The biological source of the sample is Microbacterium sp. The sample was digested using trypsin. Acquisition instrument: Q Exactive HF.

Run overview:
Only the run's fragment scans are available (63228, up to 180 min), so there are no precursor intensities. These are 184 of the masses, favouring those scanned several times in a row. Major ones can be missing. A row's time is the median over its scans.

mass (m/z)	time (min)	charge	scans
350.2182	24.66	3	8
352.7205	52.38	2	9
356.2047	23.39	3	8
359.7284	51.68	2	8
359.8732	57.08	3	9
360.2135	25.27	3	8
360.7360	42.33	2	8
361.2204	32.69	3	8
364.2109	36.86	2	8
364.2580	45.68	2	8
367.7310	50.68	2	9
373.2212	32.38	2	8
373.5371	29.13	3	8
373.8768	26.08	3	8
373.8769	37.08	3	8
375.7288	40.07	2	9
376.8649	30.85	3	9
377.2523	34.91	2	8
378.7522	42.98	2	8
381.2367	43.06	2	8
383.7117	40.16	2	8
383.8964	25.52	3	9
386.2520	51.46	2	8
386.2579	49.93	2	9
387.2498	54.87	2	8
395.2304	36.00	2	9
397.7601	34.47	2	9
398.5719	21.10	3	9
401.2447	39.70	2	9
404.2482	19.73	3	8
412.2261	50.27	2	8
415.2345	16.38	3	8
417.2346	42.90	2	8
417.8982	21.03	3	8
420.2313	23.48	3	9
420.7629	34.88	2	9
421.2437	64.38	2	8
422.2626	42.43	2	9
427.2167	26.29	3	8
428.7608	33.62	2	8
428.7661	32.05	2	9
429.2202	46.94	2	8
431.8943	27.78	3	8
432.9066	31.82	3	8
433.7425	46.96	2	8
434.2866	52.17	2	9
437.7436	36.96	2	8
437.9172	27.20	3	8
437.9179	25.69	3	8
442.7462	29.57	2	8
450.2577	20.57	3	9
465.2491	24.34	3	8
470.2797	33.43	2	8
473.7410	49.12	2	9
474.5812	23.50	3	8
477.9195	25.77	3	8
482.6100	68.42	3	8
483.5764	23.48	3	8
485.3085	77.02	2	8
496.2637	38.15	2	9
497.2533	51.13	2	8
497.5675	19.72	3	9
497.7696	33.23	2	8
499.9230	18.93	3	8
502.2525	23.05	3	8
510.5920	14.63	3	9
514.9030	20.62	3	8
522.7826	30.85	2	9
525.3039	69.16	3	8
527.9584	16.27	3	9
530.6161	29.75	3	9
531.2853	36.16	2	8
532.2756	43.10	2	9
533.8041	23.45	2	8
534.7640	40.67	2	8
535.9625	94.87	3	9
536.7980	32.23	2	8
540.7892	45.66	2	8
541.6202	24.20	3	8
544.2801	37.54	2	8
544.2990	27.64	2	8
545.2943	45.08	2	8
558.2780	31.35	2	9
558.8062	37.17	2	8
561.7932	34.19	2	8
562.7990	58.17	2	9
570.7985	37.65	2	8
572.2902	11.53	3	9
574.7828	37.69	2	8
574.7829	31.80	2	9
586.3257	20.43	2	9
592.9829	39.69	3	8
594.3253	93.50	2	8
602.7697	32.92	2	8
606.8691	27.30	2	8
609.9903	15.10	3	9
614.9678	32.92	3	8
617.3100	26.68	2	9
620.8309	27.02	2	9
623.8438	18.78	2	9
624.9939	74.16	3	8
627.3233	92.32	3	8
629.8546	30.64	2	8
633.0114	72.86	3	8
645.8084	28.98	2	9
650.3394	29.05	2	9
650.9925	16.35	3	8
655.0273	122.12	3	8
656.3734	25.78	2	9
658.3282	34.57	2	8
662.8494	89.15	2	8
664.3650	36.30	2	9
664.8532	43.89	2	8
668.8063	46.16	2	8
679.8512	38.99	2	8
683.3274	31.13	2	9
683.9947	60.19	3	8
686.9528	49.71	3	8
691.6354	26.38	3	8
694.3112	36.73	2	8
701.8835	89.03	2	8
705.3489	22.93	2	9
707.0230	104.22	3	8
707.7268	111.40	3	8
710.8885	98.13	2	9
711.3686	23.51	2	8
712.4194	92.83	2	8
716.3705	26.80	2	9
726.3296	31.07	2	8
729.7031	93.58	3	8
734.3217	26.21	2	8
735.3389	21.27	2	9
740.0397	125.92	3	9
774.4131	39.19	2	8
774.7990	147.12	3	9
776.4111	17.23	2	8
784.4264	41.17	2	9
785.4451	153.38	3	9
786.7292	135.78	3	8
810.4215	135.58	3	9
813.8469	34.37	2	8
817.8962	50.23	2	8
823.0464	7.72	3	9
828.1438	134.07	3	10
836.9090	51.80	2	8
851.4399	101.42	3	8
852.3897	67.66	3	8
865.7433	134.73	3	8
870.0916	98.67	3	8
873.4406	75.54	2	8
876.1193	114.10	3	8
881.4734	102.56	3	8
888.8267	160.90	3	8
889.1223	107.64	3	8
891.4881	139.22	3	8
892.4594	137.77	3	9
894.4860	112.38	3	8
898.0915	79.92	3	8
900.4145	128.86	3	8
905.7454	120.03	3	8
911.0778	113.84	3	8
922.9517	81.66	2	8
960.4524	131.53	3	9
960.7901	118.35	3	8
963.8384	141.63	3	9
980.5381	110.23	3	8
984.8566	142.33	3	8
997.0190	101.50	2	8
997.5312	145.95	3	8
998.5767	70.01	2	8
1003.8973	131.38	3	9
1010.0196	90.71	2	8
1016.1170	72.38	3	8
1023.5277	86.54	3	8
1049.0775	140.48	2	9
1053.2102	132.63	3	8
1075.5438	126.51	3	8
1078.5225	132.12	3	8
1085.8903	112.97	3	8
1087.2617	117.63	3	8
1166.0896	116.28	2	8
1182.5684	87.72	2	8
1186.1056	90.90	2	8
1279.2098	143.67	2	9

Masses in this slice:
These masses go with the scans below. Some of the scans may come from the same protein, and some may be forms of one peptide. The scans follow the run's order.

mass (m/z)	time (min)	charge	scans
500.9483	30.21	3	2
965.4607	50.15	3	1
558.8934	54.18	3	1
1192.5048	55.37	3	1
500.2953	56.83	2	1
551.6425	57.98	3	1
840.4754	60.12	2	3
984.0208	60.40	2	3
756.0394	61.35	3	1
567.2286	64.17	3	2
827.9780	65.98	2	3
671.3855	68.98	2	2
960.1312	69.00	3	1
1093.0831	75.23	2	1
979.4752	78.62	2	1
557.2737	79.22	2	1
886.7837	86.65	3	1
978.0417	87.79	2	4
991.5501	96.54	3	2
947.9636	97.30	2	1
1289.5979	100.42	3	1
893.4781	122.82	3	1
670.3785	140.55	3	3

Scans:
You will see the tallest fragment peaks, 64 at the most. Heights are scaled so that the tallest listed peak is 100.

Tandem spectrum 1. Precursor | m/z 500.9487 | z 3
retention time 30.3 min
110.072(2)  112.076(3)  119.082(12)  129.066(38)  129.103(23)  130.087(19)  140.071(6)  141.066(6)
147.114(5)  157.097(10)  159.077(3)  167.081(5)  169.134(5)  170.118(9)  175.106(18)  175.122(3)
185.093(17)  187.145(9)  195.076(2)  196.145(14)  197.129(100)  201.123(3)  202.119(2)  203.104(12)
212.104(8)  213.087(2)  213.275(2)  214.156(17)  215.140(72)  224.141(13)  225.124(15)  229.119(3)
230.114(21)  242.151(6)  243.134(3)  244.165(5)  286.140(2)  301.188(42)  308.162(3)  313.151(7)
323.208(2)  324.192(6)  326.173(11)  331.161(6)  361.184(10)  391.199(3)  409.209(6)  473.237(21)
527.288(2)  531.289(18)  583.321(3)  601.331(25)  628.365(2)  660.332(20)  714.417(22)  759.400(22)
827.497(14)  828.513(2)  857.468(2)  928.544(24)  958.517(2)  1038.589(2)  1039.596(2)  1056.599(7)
Identified fragments: 147.11 = y1, 244.17 = y2, 301.19 = y3, 473.24 = y5, 601.33 = y6, 714.42 = y7, 827.50 = y8, 928.54 = y9, 1056.60 = y10, 243.13 = b2, 129.10 = y1-18, 130.09 = y1-17, 583.32 = y6-18, 1038.59 = y10-18, 225.12 = b2-18, 326.17 = b3-18, 215.14 = a2, 313.15 = internal TTQ-18, 331.16 = internal TTQ, 1039.60 = y10-18 M+1
Leading candidate: EITTQTLIKGDGPK
Estimated confidence: 99%

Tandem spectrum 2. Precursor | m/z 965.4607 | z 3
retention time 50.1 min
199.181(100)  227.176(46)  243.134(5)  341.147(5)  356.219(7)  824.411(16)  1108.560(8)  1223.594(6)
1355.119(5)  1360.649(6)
Identified fragments: 824.41 = y8, 1108.56 = y12, 1223.59 = y13, 1360.65 = y14, 227.18 = b2, 356.22 = b3, 199.18 = a2, 243.13 = internal IE
Leading candidate: LIETGADSEVATVM(+15.99)THDGGAVSTSLSSSR
Estimated confidence: 60%
Also possible: anything else (40%)

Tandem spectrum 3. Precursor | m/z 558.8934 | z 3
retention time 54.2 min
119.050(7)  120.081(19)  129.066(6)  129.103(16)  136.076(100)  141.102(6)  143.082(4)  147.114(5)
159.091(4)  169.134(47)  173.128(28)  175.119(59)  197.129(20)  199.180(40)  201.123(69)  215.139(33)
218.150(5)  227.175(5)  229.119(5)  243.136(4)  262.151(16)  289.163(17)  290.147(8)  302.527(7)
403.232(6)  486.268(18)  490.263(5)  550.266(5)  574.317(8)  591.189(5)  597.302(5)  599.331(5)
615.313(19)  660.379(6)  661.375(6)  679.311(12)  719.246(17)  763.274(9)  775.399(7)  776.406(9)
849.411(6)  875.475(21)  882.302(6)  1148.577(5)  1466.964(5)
Identified fragments: -
Leading candidate: unidentified

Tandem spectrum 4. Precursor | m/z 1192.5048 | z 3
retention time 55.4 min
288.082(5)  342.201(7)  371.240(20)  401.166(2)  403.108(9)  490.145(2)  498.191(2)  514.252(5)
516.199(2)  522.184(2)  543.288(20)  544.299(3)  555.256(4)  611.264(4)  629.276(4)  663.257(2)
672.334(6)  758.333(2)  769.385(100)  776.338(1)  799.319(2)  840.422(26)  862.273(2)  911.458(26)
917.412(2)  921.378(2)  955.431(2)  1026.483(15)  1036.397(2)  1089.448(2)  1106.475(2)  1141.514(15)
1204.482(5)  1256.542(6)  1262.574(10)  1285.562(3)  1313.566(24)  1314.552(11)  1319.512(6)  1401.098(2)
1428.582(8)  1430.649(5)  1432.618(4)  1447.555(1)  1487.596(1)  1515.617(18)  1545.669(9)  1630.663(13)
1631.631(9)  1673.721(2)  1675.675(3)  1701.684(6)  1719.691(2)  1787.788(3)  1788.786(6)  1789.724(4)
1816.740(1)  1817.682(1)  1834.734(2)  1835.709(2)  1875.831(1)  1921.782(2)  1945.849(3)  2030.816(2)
Identified fragments: 371.24 = y3, 543.29 = y5, 672.33 = y6, 769.39 = y7, 840.42 = y8, 911.46 = y9, 1026.48 = y10, 1141.51 = y11, 1256.54 = y12, 1313.57 = y13, 1428.58 = y14, 1515.62 = y15, 1630.66 = y16, 1701.68 = y17, 2030.82 = y20, 342.20 = b3, 514.25 = b5, 629.28 = b6, 776.34 = b7, 1106.48 = b10, 1262.57 = b11, 1430.65 = b13, 1545.67 = b14, 1673.72 = b15, 1787.79 = b16, 1945.85 = b18, 611.26 = b6-18, 758.33 = b7-18, 1089.45 = b10-17, 288.08 = internal DGD, 401.17 = internal LDGD, 403.11 = internal DGDD, 555.26 = internal PEGDR, 1788.79 = b16 M+1
Leading candidate: LLDGDDFSQDRPADQNSADSDGDDDAAPEGDRPV
Estimated confidence: 99%

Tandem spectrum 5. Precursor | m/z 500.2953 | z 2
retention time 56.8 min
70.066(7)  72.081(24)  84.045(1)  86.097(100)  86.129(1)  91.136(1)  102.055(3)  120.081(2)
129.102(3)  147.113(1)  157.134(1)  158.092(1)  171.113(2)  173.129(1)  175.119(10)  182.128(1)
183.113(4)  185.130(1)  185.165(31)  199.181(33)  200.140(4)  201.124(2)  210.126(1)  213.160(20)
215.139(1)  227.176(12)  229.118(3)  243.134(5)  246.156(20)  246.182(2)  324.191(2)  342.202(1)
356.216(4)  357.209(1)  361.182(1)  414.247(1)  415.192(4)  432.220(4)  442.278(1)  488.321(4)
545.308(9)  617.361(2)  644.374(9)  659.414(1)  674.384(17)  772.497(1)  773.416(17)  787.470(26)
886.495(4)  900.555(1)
Identified fragments: 175.12 = y1, 246.16 = y2, 361.18 = y3, 432.22 = y4, 545.31 = y5, 644.37 = y6, 773.42 = y7, 886.50 = y8, 227.18 = b2, 356.22 = b3, 158.09 = y1-17, 415.19 = y4-17, 199.18 = a2, 157.13 = internal LA-28, 185.13 = internal LA, 201.12 = internal EV-28, 215.14 = internal LE-28, 229.12 = internal EV, 243.13 = internal LE, 324.19 = internal LEV-18, 342.20 = internal LEV, 72.08 = imm. V, 84.05 = imm. E-18, 86.10 = imm. L/I, 102.06 = imm. E
Leading candidate: ILEVLADAR
Estimated confidence: 99%
Protein: IclR family transcriptional regulator (NMQ05_05680, A0ACD4B9I3, Microbacterium maritypicum)
Probably co-isolated: VLLGETVLR/2 at m/z 500.31, with 213.16 = b2, 488.32 = y4, 617.36 = y5, 674.38 = y6, 787.47 = y7, 900.56 = y8

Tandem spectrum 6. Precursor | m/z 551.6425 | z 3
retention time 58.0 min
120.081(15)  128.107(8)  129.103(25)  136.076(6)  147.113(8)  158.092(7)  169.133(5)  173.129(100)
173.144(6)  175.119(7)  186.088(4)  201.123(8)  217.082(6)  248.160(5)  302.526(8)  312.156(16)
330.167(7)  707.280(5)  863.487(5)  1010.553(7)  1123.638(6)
Identified fragments: 147.11 = y1, 248.16 = y2, 863.49 = y8, 1010.55 = y9, 1123.64 = y10, 201.12 = b2, 129.10 = y1-18, 173.13 = a2, 217.08 = internal DT, 312.16 = internal DTI-18, 330.17 = internal DTI, 120.08 = imm. F
Leading candidate: TVDTILFDKTGTLTK
Estimated confidence: 90%

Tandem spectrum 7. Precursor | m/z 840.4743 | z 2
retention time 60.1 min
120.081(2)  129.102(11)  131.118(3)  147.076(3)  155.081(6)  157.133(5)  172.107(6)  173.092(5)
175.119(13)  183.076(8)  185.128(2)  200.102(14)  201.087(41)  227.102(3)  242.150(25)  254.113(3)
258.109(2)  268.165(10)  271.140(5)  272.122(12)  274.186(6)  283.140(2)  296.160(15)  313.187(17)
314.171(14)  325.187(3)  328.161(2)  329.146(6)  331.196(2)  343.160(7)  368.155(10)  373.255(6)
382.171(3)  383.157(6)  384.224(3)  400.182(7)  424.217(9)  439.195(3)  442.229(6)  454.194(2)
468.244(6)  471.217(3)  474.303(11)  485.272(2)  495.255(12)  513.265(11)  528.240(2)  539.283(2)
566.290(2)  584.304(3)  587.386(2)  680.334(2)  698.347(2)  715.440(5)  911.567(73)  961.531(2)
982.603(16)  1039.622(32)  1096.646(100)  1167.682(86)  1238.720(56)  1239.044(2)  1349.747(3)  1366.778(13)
Identified fragments: 175.12 = y1, 274.19 = y2, 373.26 = y3, 474.30 = y4, 587.39 = y5, 715.44 = y6, 911.57 = y8, 982.60 = y9, 1039.62 = y10, 1096.65 = y11, 1167.68 = y12, 1238.72 = y13, 1366.78 = y14, 201.09 = b2, 314.17 = b3, 442.23 = b4, 513.27 = b5, 584.30 = b6, 698.35 = b8, 1349.75 = y14-17, 183.08 = b2-18, 296.16 = b3-18, 424.22 = b4-18, 495.26 = b5-18, 566.29 = b6-18, 680.33 = b8-18, 173.09 = a2, 485.27 = a5, 157.13 = internal AI-28, 172.11 = internal QA-28, 185.13 = internal AI, 200.10 = internal QA, 242.15 = internal IQ, 268.17 = internal APV, 271.14 = internal QAA, 283.14 = internal GGAP, 313.19 = internal AIQ, 325.19 = internal PVQ, 328.16 = internal QAAG, 384.22 = internal AIQA
Leading candidate: EAIQAAGGAPVQLTVVR
Estimated confidence: 99%

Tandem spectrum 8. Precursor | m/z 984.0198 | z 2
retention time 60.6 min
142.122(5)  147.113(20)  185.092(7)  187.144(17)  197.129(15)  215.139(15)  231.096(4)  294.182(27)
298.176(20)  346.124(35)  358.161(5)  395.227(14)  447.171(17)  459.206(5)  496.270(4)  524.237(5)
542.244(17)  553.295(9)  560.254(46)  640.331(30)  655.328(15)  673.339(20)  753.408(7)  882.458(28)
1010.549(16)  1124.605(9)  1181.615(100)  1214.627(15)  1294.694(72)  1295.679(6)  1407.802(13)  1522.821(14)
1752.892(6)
Identified fragments: 147.11 = y1, 294.18 = y2, 395.23 = y3, 496.27 = y4, 553.30 = y5, 640.33 = y6, 753.41 = y7, 882.46 = y8, 1010.55 = y9, 1124.61 = y10, 1181.62 = y11, 1294.69 = y12, 1407.80 = y13, 1522.82 = y14, 1752.89 = y16, 215.14 = b2, 560.25 = b5, 673.34 = b6, 1214.63 = b11, 197.13 = b2-18, 298.18 = b3-18, 542.24 = b5-18, 655.33 = b6-18, 187.14 = a2, 231.10 = internal TE, 346.12 = internal TED, 358.16 = internal EDI, 447.17 = internal TTED, 459.21 = internal TEDI
Leading candidate: ITTEDIIGNKEISGTTFK
Estimated confidence: 99%

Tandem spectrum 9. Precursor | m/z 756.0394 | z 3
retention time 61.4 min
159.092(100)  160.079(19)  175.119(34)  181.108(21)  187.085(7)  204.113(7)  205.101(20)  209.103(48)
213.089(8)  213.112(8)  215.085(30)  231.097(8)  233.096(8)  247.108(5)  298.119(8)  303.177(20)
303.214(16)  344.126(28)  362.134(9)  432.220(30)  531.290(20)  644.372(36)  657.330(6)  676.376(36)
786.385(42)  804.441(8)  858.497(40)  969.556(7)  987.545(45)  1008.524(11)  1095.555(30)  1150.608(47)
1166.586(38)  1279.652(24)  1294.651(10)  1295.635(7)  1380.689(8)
Identified fragments: 175.12 = y1, 303.21 = y2, 676.38 = y5, 804.44 = y6, 1008.52 = y8, 1095.56 = y9, 1166.59 = y10, 1294.65 = y11, 209.10 = b2, 657.33 = b6, 181.11 = a2, 159.09 = imm. W
Leading candidate: HALTYAEWQASGFQPFEKR
Estimated confidence: 99%

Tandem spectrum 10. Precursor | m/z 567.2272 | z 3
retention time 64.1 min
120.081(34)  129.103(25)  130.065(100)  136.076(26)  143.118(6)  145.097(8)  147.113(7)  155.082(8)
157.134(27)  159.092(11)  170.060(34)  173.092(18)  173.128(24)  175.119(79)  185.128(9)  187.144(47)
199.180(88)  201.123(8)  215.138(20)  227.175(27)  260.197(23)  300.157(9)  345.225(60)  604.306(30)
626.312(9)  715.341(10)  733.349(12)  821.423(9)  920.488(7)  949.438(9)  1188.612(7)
Identified fragments: -
Leading candidate: unknown

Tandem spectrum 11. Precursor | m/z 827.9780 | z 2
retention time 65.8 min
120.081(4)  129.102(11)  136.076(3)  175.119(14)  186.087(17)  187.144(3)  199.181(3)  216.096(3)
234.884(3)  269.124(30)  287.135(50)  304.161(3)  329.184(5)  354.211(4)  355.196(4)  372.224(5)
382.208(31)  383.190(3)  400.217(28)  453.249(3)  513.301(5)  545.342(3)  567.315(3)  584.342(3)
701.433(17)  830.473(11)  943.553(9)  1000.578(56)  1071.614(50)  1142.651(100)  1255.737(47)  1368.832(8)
Identified fragments: 175.12 = y1, 304.16 = y2, 545.34 = y4, 701.43 = y6, 830.47 = y7, 943.55 = y8, 1000.58 = y9, 1071.61 = y10, 1142.65 = y11, 1255.74 = y12, 1368.83 = y13, 186.09 = b2, 287.14 = b3, 400.22 = b4, 513.30 = b5, 584.34 = b6, 269.12 = b3-18, 382.21 = b4-18, 383.19 = b4-17, 567.32 = b6-17, 372.22 = a4, 216.10 = internal NT, 329.18 = internal NTL
Leading candidate: ANTLIAAGLEGVKLER
Estimated confidence: 99%

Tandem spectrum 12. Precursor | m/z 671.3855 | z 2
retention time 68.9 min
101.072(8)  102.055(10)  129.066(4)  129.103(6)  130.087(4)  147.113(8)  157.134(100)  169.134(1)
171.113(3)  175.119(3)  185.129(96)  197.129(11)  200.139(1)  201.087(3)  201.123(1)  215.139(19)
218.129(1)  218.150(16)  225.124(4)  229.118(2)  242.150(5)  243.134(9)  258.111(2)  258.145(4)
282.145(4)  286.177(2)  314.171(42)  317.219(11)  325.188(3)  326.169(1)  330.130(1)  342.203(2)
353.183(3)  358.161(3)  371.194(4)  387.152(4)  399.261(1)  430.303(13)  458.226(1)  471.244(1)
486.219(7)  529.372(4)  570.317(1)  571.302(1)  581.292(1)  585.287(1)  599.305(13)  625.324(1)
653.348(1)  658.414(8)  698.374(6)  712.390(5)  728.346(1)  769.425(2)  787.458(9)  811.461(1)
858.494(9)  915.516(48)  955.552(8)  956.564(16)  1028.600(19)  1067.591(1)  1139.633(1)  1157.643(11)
Identified fragments: 147.11 = y1, 218.15 = y2, 317.22 = y3, 430.30 = y4, 529.37 = y5, 658.41 = y6, 787.46 = y7, 858.49 = y8, 915.52 = y9, 1028.60 = y10, 1157.64 = y11, 185.13 = b2, 314.17 = b3, 129.10 = y1-18, 130.09 = y1-17, 200.14 = y2-18, 201.12 = y2-17, 1139.63 = y11-18, 570.32 = y11-18^2, 157.13 = a2, 286.18 = a3, 101.07 = internal GA-28, 129.07 = internal GA, 171.11 = internal IG, 201.09 = internal AE, 215.14 = internal LE-28, 225.12 = internal LE-18, 229.12 = internal EV, 242.15 = internal IGA, 243.13 = internal LE, 258.11 = internal GAE, 330.13 = internal AEE, 342.20 = internal EVL, 358.16 = internal EEV, 371.19 = internal EIGA, 387.15 = internal GAEE, 471.24 = internal EEVL, 102.06 = imm. E
Leading candidate: ALEIGAEEVLVAK
Estimated confidence: 99%

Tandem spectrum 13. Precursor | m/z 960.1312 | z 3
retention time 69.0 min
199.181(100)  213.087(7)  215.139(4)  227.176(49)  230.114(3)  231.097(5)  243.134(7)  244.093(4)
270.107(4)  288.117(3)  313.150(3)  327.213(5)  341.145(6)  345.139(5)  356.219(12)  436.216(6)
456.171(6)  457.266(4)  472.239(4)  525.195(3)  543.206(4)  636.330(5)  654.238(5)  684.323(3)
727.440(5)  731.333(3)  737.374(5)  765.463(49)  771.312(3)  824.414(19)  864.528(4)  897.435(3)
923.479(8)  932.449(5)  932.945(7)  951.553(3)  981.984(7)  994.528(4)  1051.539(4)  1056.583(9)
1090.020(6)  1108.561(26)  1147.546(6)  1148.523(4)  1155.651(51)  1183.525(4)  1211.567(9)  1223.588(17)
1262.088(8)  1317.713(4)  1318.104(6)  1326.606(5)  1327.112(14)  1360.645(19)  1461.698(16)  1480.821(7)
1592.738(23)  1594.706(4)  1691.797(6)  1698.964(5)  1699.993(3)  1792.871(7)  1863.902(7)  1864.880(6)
Identified fragments: 436.22 = y4, 636.33 = y6, 737.37 = y7, 824.41 = y8, 923.48 = y9, 994.53 = y10, 1051.54 = y11, 1108.56 = y12, 1223.59 = y13, 1360.65 = y14, 1461.70 = y15, 1592.74 = y16, 1691.80 = y17, 1863.90 = y19, 932.45 = y19^2, 981.98 = y20^2, 1090.02 = y22^2, 1211.57 = y25^2, 1262.09 = y26^2, 1326.61 = y27^2, 227.18 = b2, 356.22 = b3, 457.27 = b4, 1318.10 = y27-17^2, 199.18 = a2, 213.09 = internal ET-18, 215.14 = internal IE-28, 230.11 = internal TGA, 231.10 = internal ET, 243.13 = internal IE, 244.09 = internal GAD, 270.11 = internal ETG-18, 288.12 = internal ETG, 345.14 = internal TGAD, 932.95 = y19^2 M+1, 1327.11 = y27^2 M+1
Leading candidate: LIETGADSEVATVMTHDGGAVSTSLSSSR
Estimated confidence: 99%

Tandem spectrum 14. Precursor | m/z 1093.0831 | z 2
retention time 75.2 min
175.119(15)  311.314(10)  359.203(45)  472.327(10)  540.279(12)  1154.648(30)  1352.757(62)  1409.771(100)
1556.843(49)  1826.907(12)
Identified fragments: 175.12 = y1, 472.33 = y4, 1154.65 = y10, 1352.76 = y12, 1409.77 = y13, 1556.84 = y14, 1826.91 = b19, 540.28 = b7-18
Leading candidate: IAAGSGTAFGPTPQEQTVLALR
Estimated confidence: 90%

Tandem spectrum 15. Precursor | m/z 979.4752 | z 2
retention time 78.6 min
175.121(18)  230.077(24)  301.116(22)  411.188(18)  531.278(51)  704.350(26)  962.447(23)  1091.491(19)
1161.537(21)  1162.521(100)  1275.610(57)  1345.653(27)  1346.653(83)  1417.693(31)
Identified fragments: 175.12 = y1, 704.35 = y7, 1161.54 = y12, 1345.65 = y14, 230.08 = b2, 301.12 = b3
Leading candidate: NDAQLAAIAEGAEGAAIGC(+57.02)R
Estimated confidence: 90%
Protein: ROK family protein (PWF71_16805, A0AAJ5VAZ8, Microbacterium maritypicum)

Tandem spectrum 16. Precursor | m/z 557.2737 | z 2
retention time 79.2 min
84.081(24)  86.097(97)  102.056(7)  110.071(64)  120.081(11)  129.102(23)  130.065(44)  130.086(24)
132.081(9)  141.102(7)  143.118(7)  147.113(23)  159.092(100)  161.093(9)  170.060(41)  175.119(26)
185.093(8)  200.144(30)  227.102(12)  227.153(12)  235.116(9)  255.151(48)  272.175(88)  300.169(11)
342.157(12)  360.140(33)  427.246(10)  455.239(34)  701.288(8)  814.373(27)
Identified fragments: 360.14 = y3, 701.29 = y6, 814.37 = y7, 300.17 = b2, 272.18 = a2, 227.10 = internal PE, 342.16 = internal GFH, 455.24 = internal IGFH, 86.10 = imm. L/I, 102.06 = imm. E, 110.07 = imm. H, 120.08 = imm. F, 159.09 = imm. W
Leading candidate: WLIGFHPED
Estimated confidence: 35%
Also possible: anything else (65%)
Protein: VOC family protein (NMQ05_14405, A0ACD4B4P1, Microbacterium maritypicum), if the peptide is right

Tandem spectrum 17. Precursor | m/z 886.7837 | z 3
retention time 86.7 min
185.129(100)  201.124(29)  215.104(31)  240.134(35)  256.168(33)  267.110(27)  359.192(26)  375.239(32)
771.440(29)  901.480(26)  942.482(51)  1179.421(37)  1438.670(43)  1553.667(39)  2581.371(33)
Identified fragments: 375.24 = y3, 771.44 = y7, 1438.67 = y13, 1553.67 = y14, 359.19 = b4, 240.13 = b3-18
Leading candidate: GSITGIYTVLVDGDDHNEPIADTVR isolated at M+1
Estimated confidence: 60%
Also possible: anything else (40%)
Protein: FliI/YscN family ATPase (F6W70_14050, A0AAD3ZYC3, Microbacterium maritypicum), if the peptide is right

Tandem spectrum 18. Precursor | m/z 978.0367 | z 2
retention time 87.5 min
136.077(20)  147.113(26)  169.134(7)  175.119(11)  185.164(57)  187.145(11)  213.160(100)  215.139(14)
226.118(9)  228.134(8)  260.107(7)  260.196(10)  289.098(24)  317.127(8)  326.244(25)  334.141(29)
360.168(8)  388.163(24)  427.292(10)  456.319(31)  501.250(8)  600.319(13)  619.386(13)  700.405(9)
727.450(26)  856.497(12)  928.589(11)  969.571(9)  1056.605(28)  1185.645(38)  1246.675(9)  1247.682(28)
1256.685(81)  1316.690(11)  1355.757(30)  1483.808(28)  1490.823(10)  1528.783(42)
Identified fragments: 175.12 = y1, 727.45 = y7, 856.50 = y8, 969.57 = y9, 1056.61 = y10, 1185.65 = y11, 1256.69 = y12, 1355.76 = y13, 1483.81 = y15, 213.16 = b2, 600.32 = b6, 185.16 = a2, 187.15 = internal LT-28, 215.14 = internal LT, 228.13 = internal GAV, 260.11 = internal VC(+57.02), 289.10 = internal C(+57.02)GA, 317.13 = internal VC(+57.02)G, 388.16 = internal VC(+57.02)GA
Leading candidate: VIVC(+57.02)GAVAESIEPVLTAAR
Estimated confidence: 99%
Protein: ROK family protein (PWF71_16805, A0AAJ5VAZ8, Microbacterium maritypicum)

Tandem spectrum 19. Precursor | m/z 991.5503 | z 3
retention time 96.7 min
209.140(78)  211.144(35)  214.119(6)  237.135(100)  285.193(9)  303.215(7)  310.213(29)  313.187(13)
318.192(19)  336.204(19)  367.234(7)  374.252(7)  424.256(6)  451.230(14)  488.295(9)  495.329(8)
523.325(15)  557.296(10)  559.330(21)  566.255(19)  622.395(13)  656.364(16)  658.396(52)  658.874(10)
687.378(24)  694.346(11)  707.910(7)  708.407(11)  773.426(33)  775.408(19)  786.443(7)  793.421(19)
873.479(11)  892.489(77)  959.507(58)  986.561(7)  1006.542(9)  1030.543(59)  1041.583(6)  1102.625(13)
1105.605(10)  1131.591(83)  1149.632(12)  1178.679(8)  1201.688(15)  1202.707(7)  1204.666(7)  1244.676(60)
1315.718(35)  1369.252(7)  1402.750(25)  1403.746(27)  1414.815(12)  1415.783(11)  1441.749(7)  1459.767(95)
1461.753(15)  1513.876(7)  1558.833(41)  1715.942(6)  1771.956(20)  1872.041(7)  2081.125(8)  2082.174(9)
Identified fragments: 303.22 = y2, 374.25 = y3, 488.30 = y4, 559.33 = y5, 658.40 = y6, 773.43 = y7, 959.51 = y8, 1030.54 = y9, 1131.59 = y10, 1244.68 = y11, 1402.75 = y13, 1459.77 = y14, 1558.83 = y15, 1771.96 = y18, 2081.13 = y21, 237.14 = b2, 336.20 = b3, 451.23 = b4, 566.26 = b5, 694.35 = b6, 793.42 = b7, 892.49 = b8, 1102.63 = b10, 1201.69 = b11, 1414.82 = b14, 707.91 = b14^2, 1513.88 = b15, 557.30 = y10-18^2, 1441.75 = y14-18, 318.19 = b3-18, 775.41 = b7-18, 209.14 = a2, 211.14 = internal PI, 214.12 = internal VGG, 310.21 = internal VPI, 313.19 = internal VGGV, 367.23 = internal PIVG, 424.26 = internal PIVGG, 523.33 = internal PIVGGV, 708.41 = b14^2 M+1, 1403.75 = y13 M+1
Leading candidate: HVVDDKVVPIVGGVVGSALTAWDVANAKR
Estimated confidence: 99%

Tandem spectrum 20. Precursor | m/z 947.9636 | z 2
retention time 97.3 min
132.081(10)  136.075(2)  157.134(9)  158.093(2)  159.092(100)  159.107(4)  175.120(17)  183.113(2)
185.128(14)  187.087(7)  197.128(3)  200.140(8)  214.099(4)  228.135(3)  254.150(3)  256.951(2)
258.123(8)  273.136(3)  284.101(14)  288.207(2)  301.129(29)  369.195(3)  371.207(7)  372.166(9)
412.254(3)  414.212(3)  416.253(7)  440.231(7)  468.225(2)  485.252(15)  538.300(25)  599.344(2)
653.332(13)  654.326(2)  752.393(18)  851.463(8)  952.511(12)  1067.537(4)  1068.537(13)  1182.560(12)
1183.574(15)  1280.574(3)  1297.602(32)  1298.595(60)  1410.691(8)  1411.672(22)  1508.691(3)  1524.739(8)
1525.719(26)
Identified fragments: 175.12 = y1, 288.21 = y2, 538.30 = y4, 653.33 = y5, 752.39 = y6, 851.46 = y7, 952.51 = y8, 1067.54 = y9, 1182.56 = y10, 1297.60 = y11, 1410.69 = y12, 1524.74 = y13, 185.13 = b2, 371.21 = b3, 485.25 = b4, 158.09 = y1-17, 1280.57 = y11-17, 468.23 = b4-17, 157.13 = a2, 200.14 = internal NI-28, 228.14 = internal NI, 258.12 = internal AW, 273.14 = internal WN-28, 301.13 = internal WN, 372.17 = internal AWN, 414.21 = internal WNI, 136.08 = imm. Y, 159.09 = imm. W
Leading candidate: IAWNIDDDTVVDSYLR
Estimated confidence: 99%

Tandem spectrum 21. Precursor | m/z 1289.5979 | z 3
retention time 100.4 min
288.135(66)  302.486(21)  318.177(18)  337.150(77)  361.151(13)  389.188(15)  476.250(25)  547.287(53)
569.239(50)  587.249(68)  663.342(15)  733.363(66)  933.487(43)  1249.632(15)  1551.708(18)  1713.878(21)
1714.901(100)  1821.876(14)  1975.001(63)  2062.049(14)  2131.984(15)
Identified fragments: -
Leading candidate: unassigned
A peptide near this m/z would explain some peaks: QPQYSPYPVEEQVVSIWAGTNGK/2 at m/z 1289.14, with 318.18 = y3, 476.25 = y5, 547.29 = y6, 733.36 = y7, 1713.88 = y16

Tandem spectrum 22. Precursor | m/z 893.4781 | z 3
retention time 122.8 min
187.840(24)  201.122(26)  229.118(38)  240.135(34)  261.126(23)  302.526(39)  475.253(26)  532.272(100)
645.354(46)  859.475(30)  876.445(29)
Identified fragments: 475.25 = y5, 532.27 = y6, 645.35 = y7, 859.48 = y9, 229.12 = b2, 876.45 = b7, 201.12 = a2
Leading candidate: VEYVEKQPTLEEIFLTLIGPSSGK isolated at M+1
Estimated confidence: 85%
Also possible: VEYVEKQ(+0.98)PTLEEIFLTLIGPSSGK (5%)

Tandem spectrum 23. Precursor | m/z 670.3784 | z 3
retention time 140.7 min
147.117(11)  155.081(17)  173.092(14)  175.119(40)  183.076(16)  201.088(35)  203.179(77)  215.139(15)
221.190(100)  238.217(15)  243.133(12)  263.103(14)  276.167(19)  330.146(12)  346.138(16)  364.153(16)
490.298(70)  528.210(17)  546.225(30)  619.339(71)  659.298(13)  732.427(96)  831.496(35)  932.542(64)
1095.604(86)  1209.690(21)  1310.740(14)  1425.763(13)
Identified fragments: -
Leading candidate: no peptide assigned

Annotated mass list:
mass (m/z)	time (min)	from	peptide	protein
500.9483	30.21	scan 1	EITTQTLIKGDGPK	-
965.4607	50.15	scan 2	LIETGADSEVATVM(+15.99)THDGGAVSTSLSSSR (uncertain)	-
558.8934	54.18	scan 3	not assigned	-
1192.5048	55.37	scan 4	LLDGDDFSQDRPADQNSADSDGDDDAAPEGDRPV	-
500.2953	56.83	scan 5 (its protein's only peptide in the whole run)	ILEVLADAR	IclR family transcriptional regulator (A0ACD4B9I3) (rests on one peptide)
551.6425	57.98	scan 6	TVDTILFDKTGTLTK	-
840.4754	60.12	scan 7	EAIQAAGGAPVQLTVVR	-
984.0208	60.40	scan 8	ITTEDIIGNKEISGTTFK	-
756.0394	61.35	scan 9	HALTYAEWQASGFQPFEKR	-
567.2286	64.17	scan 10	not assigned	-
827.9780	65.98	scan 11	ANTLIAAGLEGVKLER	-
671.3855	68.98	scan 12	ALEIGAEEVLVAK	-
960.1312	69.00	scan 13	LIETGADSEVATVMTHDGGAVSTSLSSSR	-
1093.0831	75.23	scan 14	IAAGSGTAFGPTPQEQTVLALR	-
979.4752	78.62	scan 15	NDAQLAAIAEGAEGAAIGC(+57.02)R	ROK family protein (A0AAJ5VAZ8)
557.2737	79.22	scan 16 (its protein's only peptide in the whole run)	WLIGFHPED (only a guess)	VOC family protein (A0ACD4B4P1), if the peptide is right (rests on one peptide)
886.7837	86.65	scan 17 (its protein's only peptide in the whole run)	GSITGIYTVLVDGDDHNEPIADTVR isolated at M+1 (uncertain)	FliI/YscN family ATPase (A0AAD3ZYC3), if the peptide is right (rests on one peptide)
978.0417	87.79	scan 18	VIVC(+57.02)GAVAESIEPVLTAAR	ROK family protein (A0AAJ5VAZ8)
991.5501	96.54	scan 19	HVVDDKVVPIVGGVVGSALTAWDVANAKR	-
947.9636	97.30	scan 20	IAWNIDDDTVVDSYLR	-
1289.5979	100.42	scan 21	not assigned	-
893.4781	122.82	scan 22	VEYVEKQPTLEEIFLTLIGPSSGK isolated at M+1	-
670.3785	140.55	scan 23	not assigned	-

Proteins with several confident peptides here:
- Scans 15 and 18: 2 peptides of ROK family protein (PWF71_16805, A0AAJ5VAZ8, Microbacterium maritypicum). These scans cover residues 194-213 and 335-353 of its 406 residues.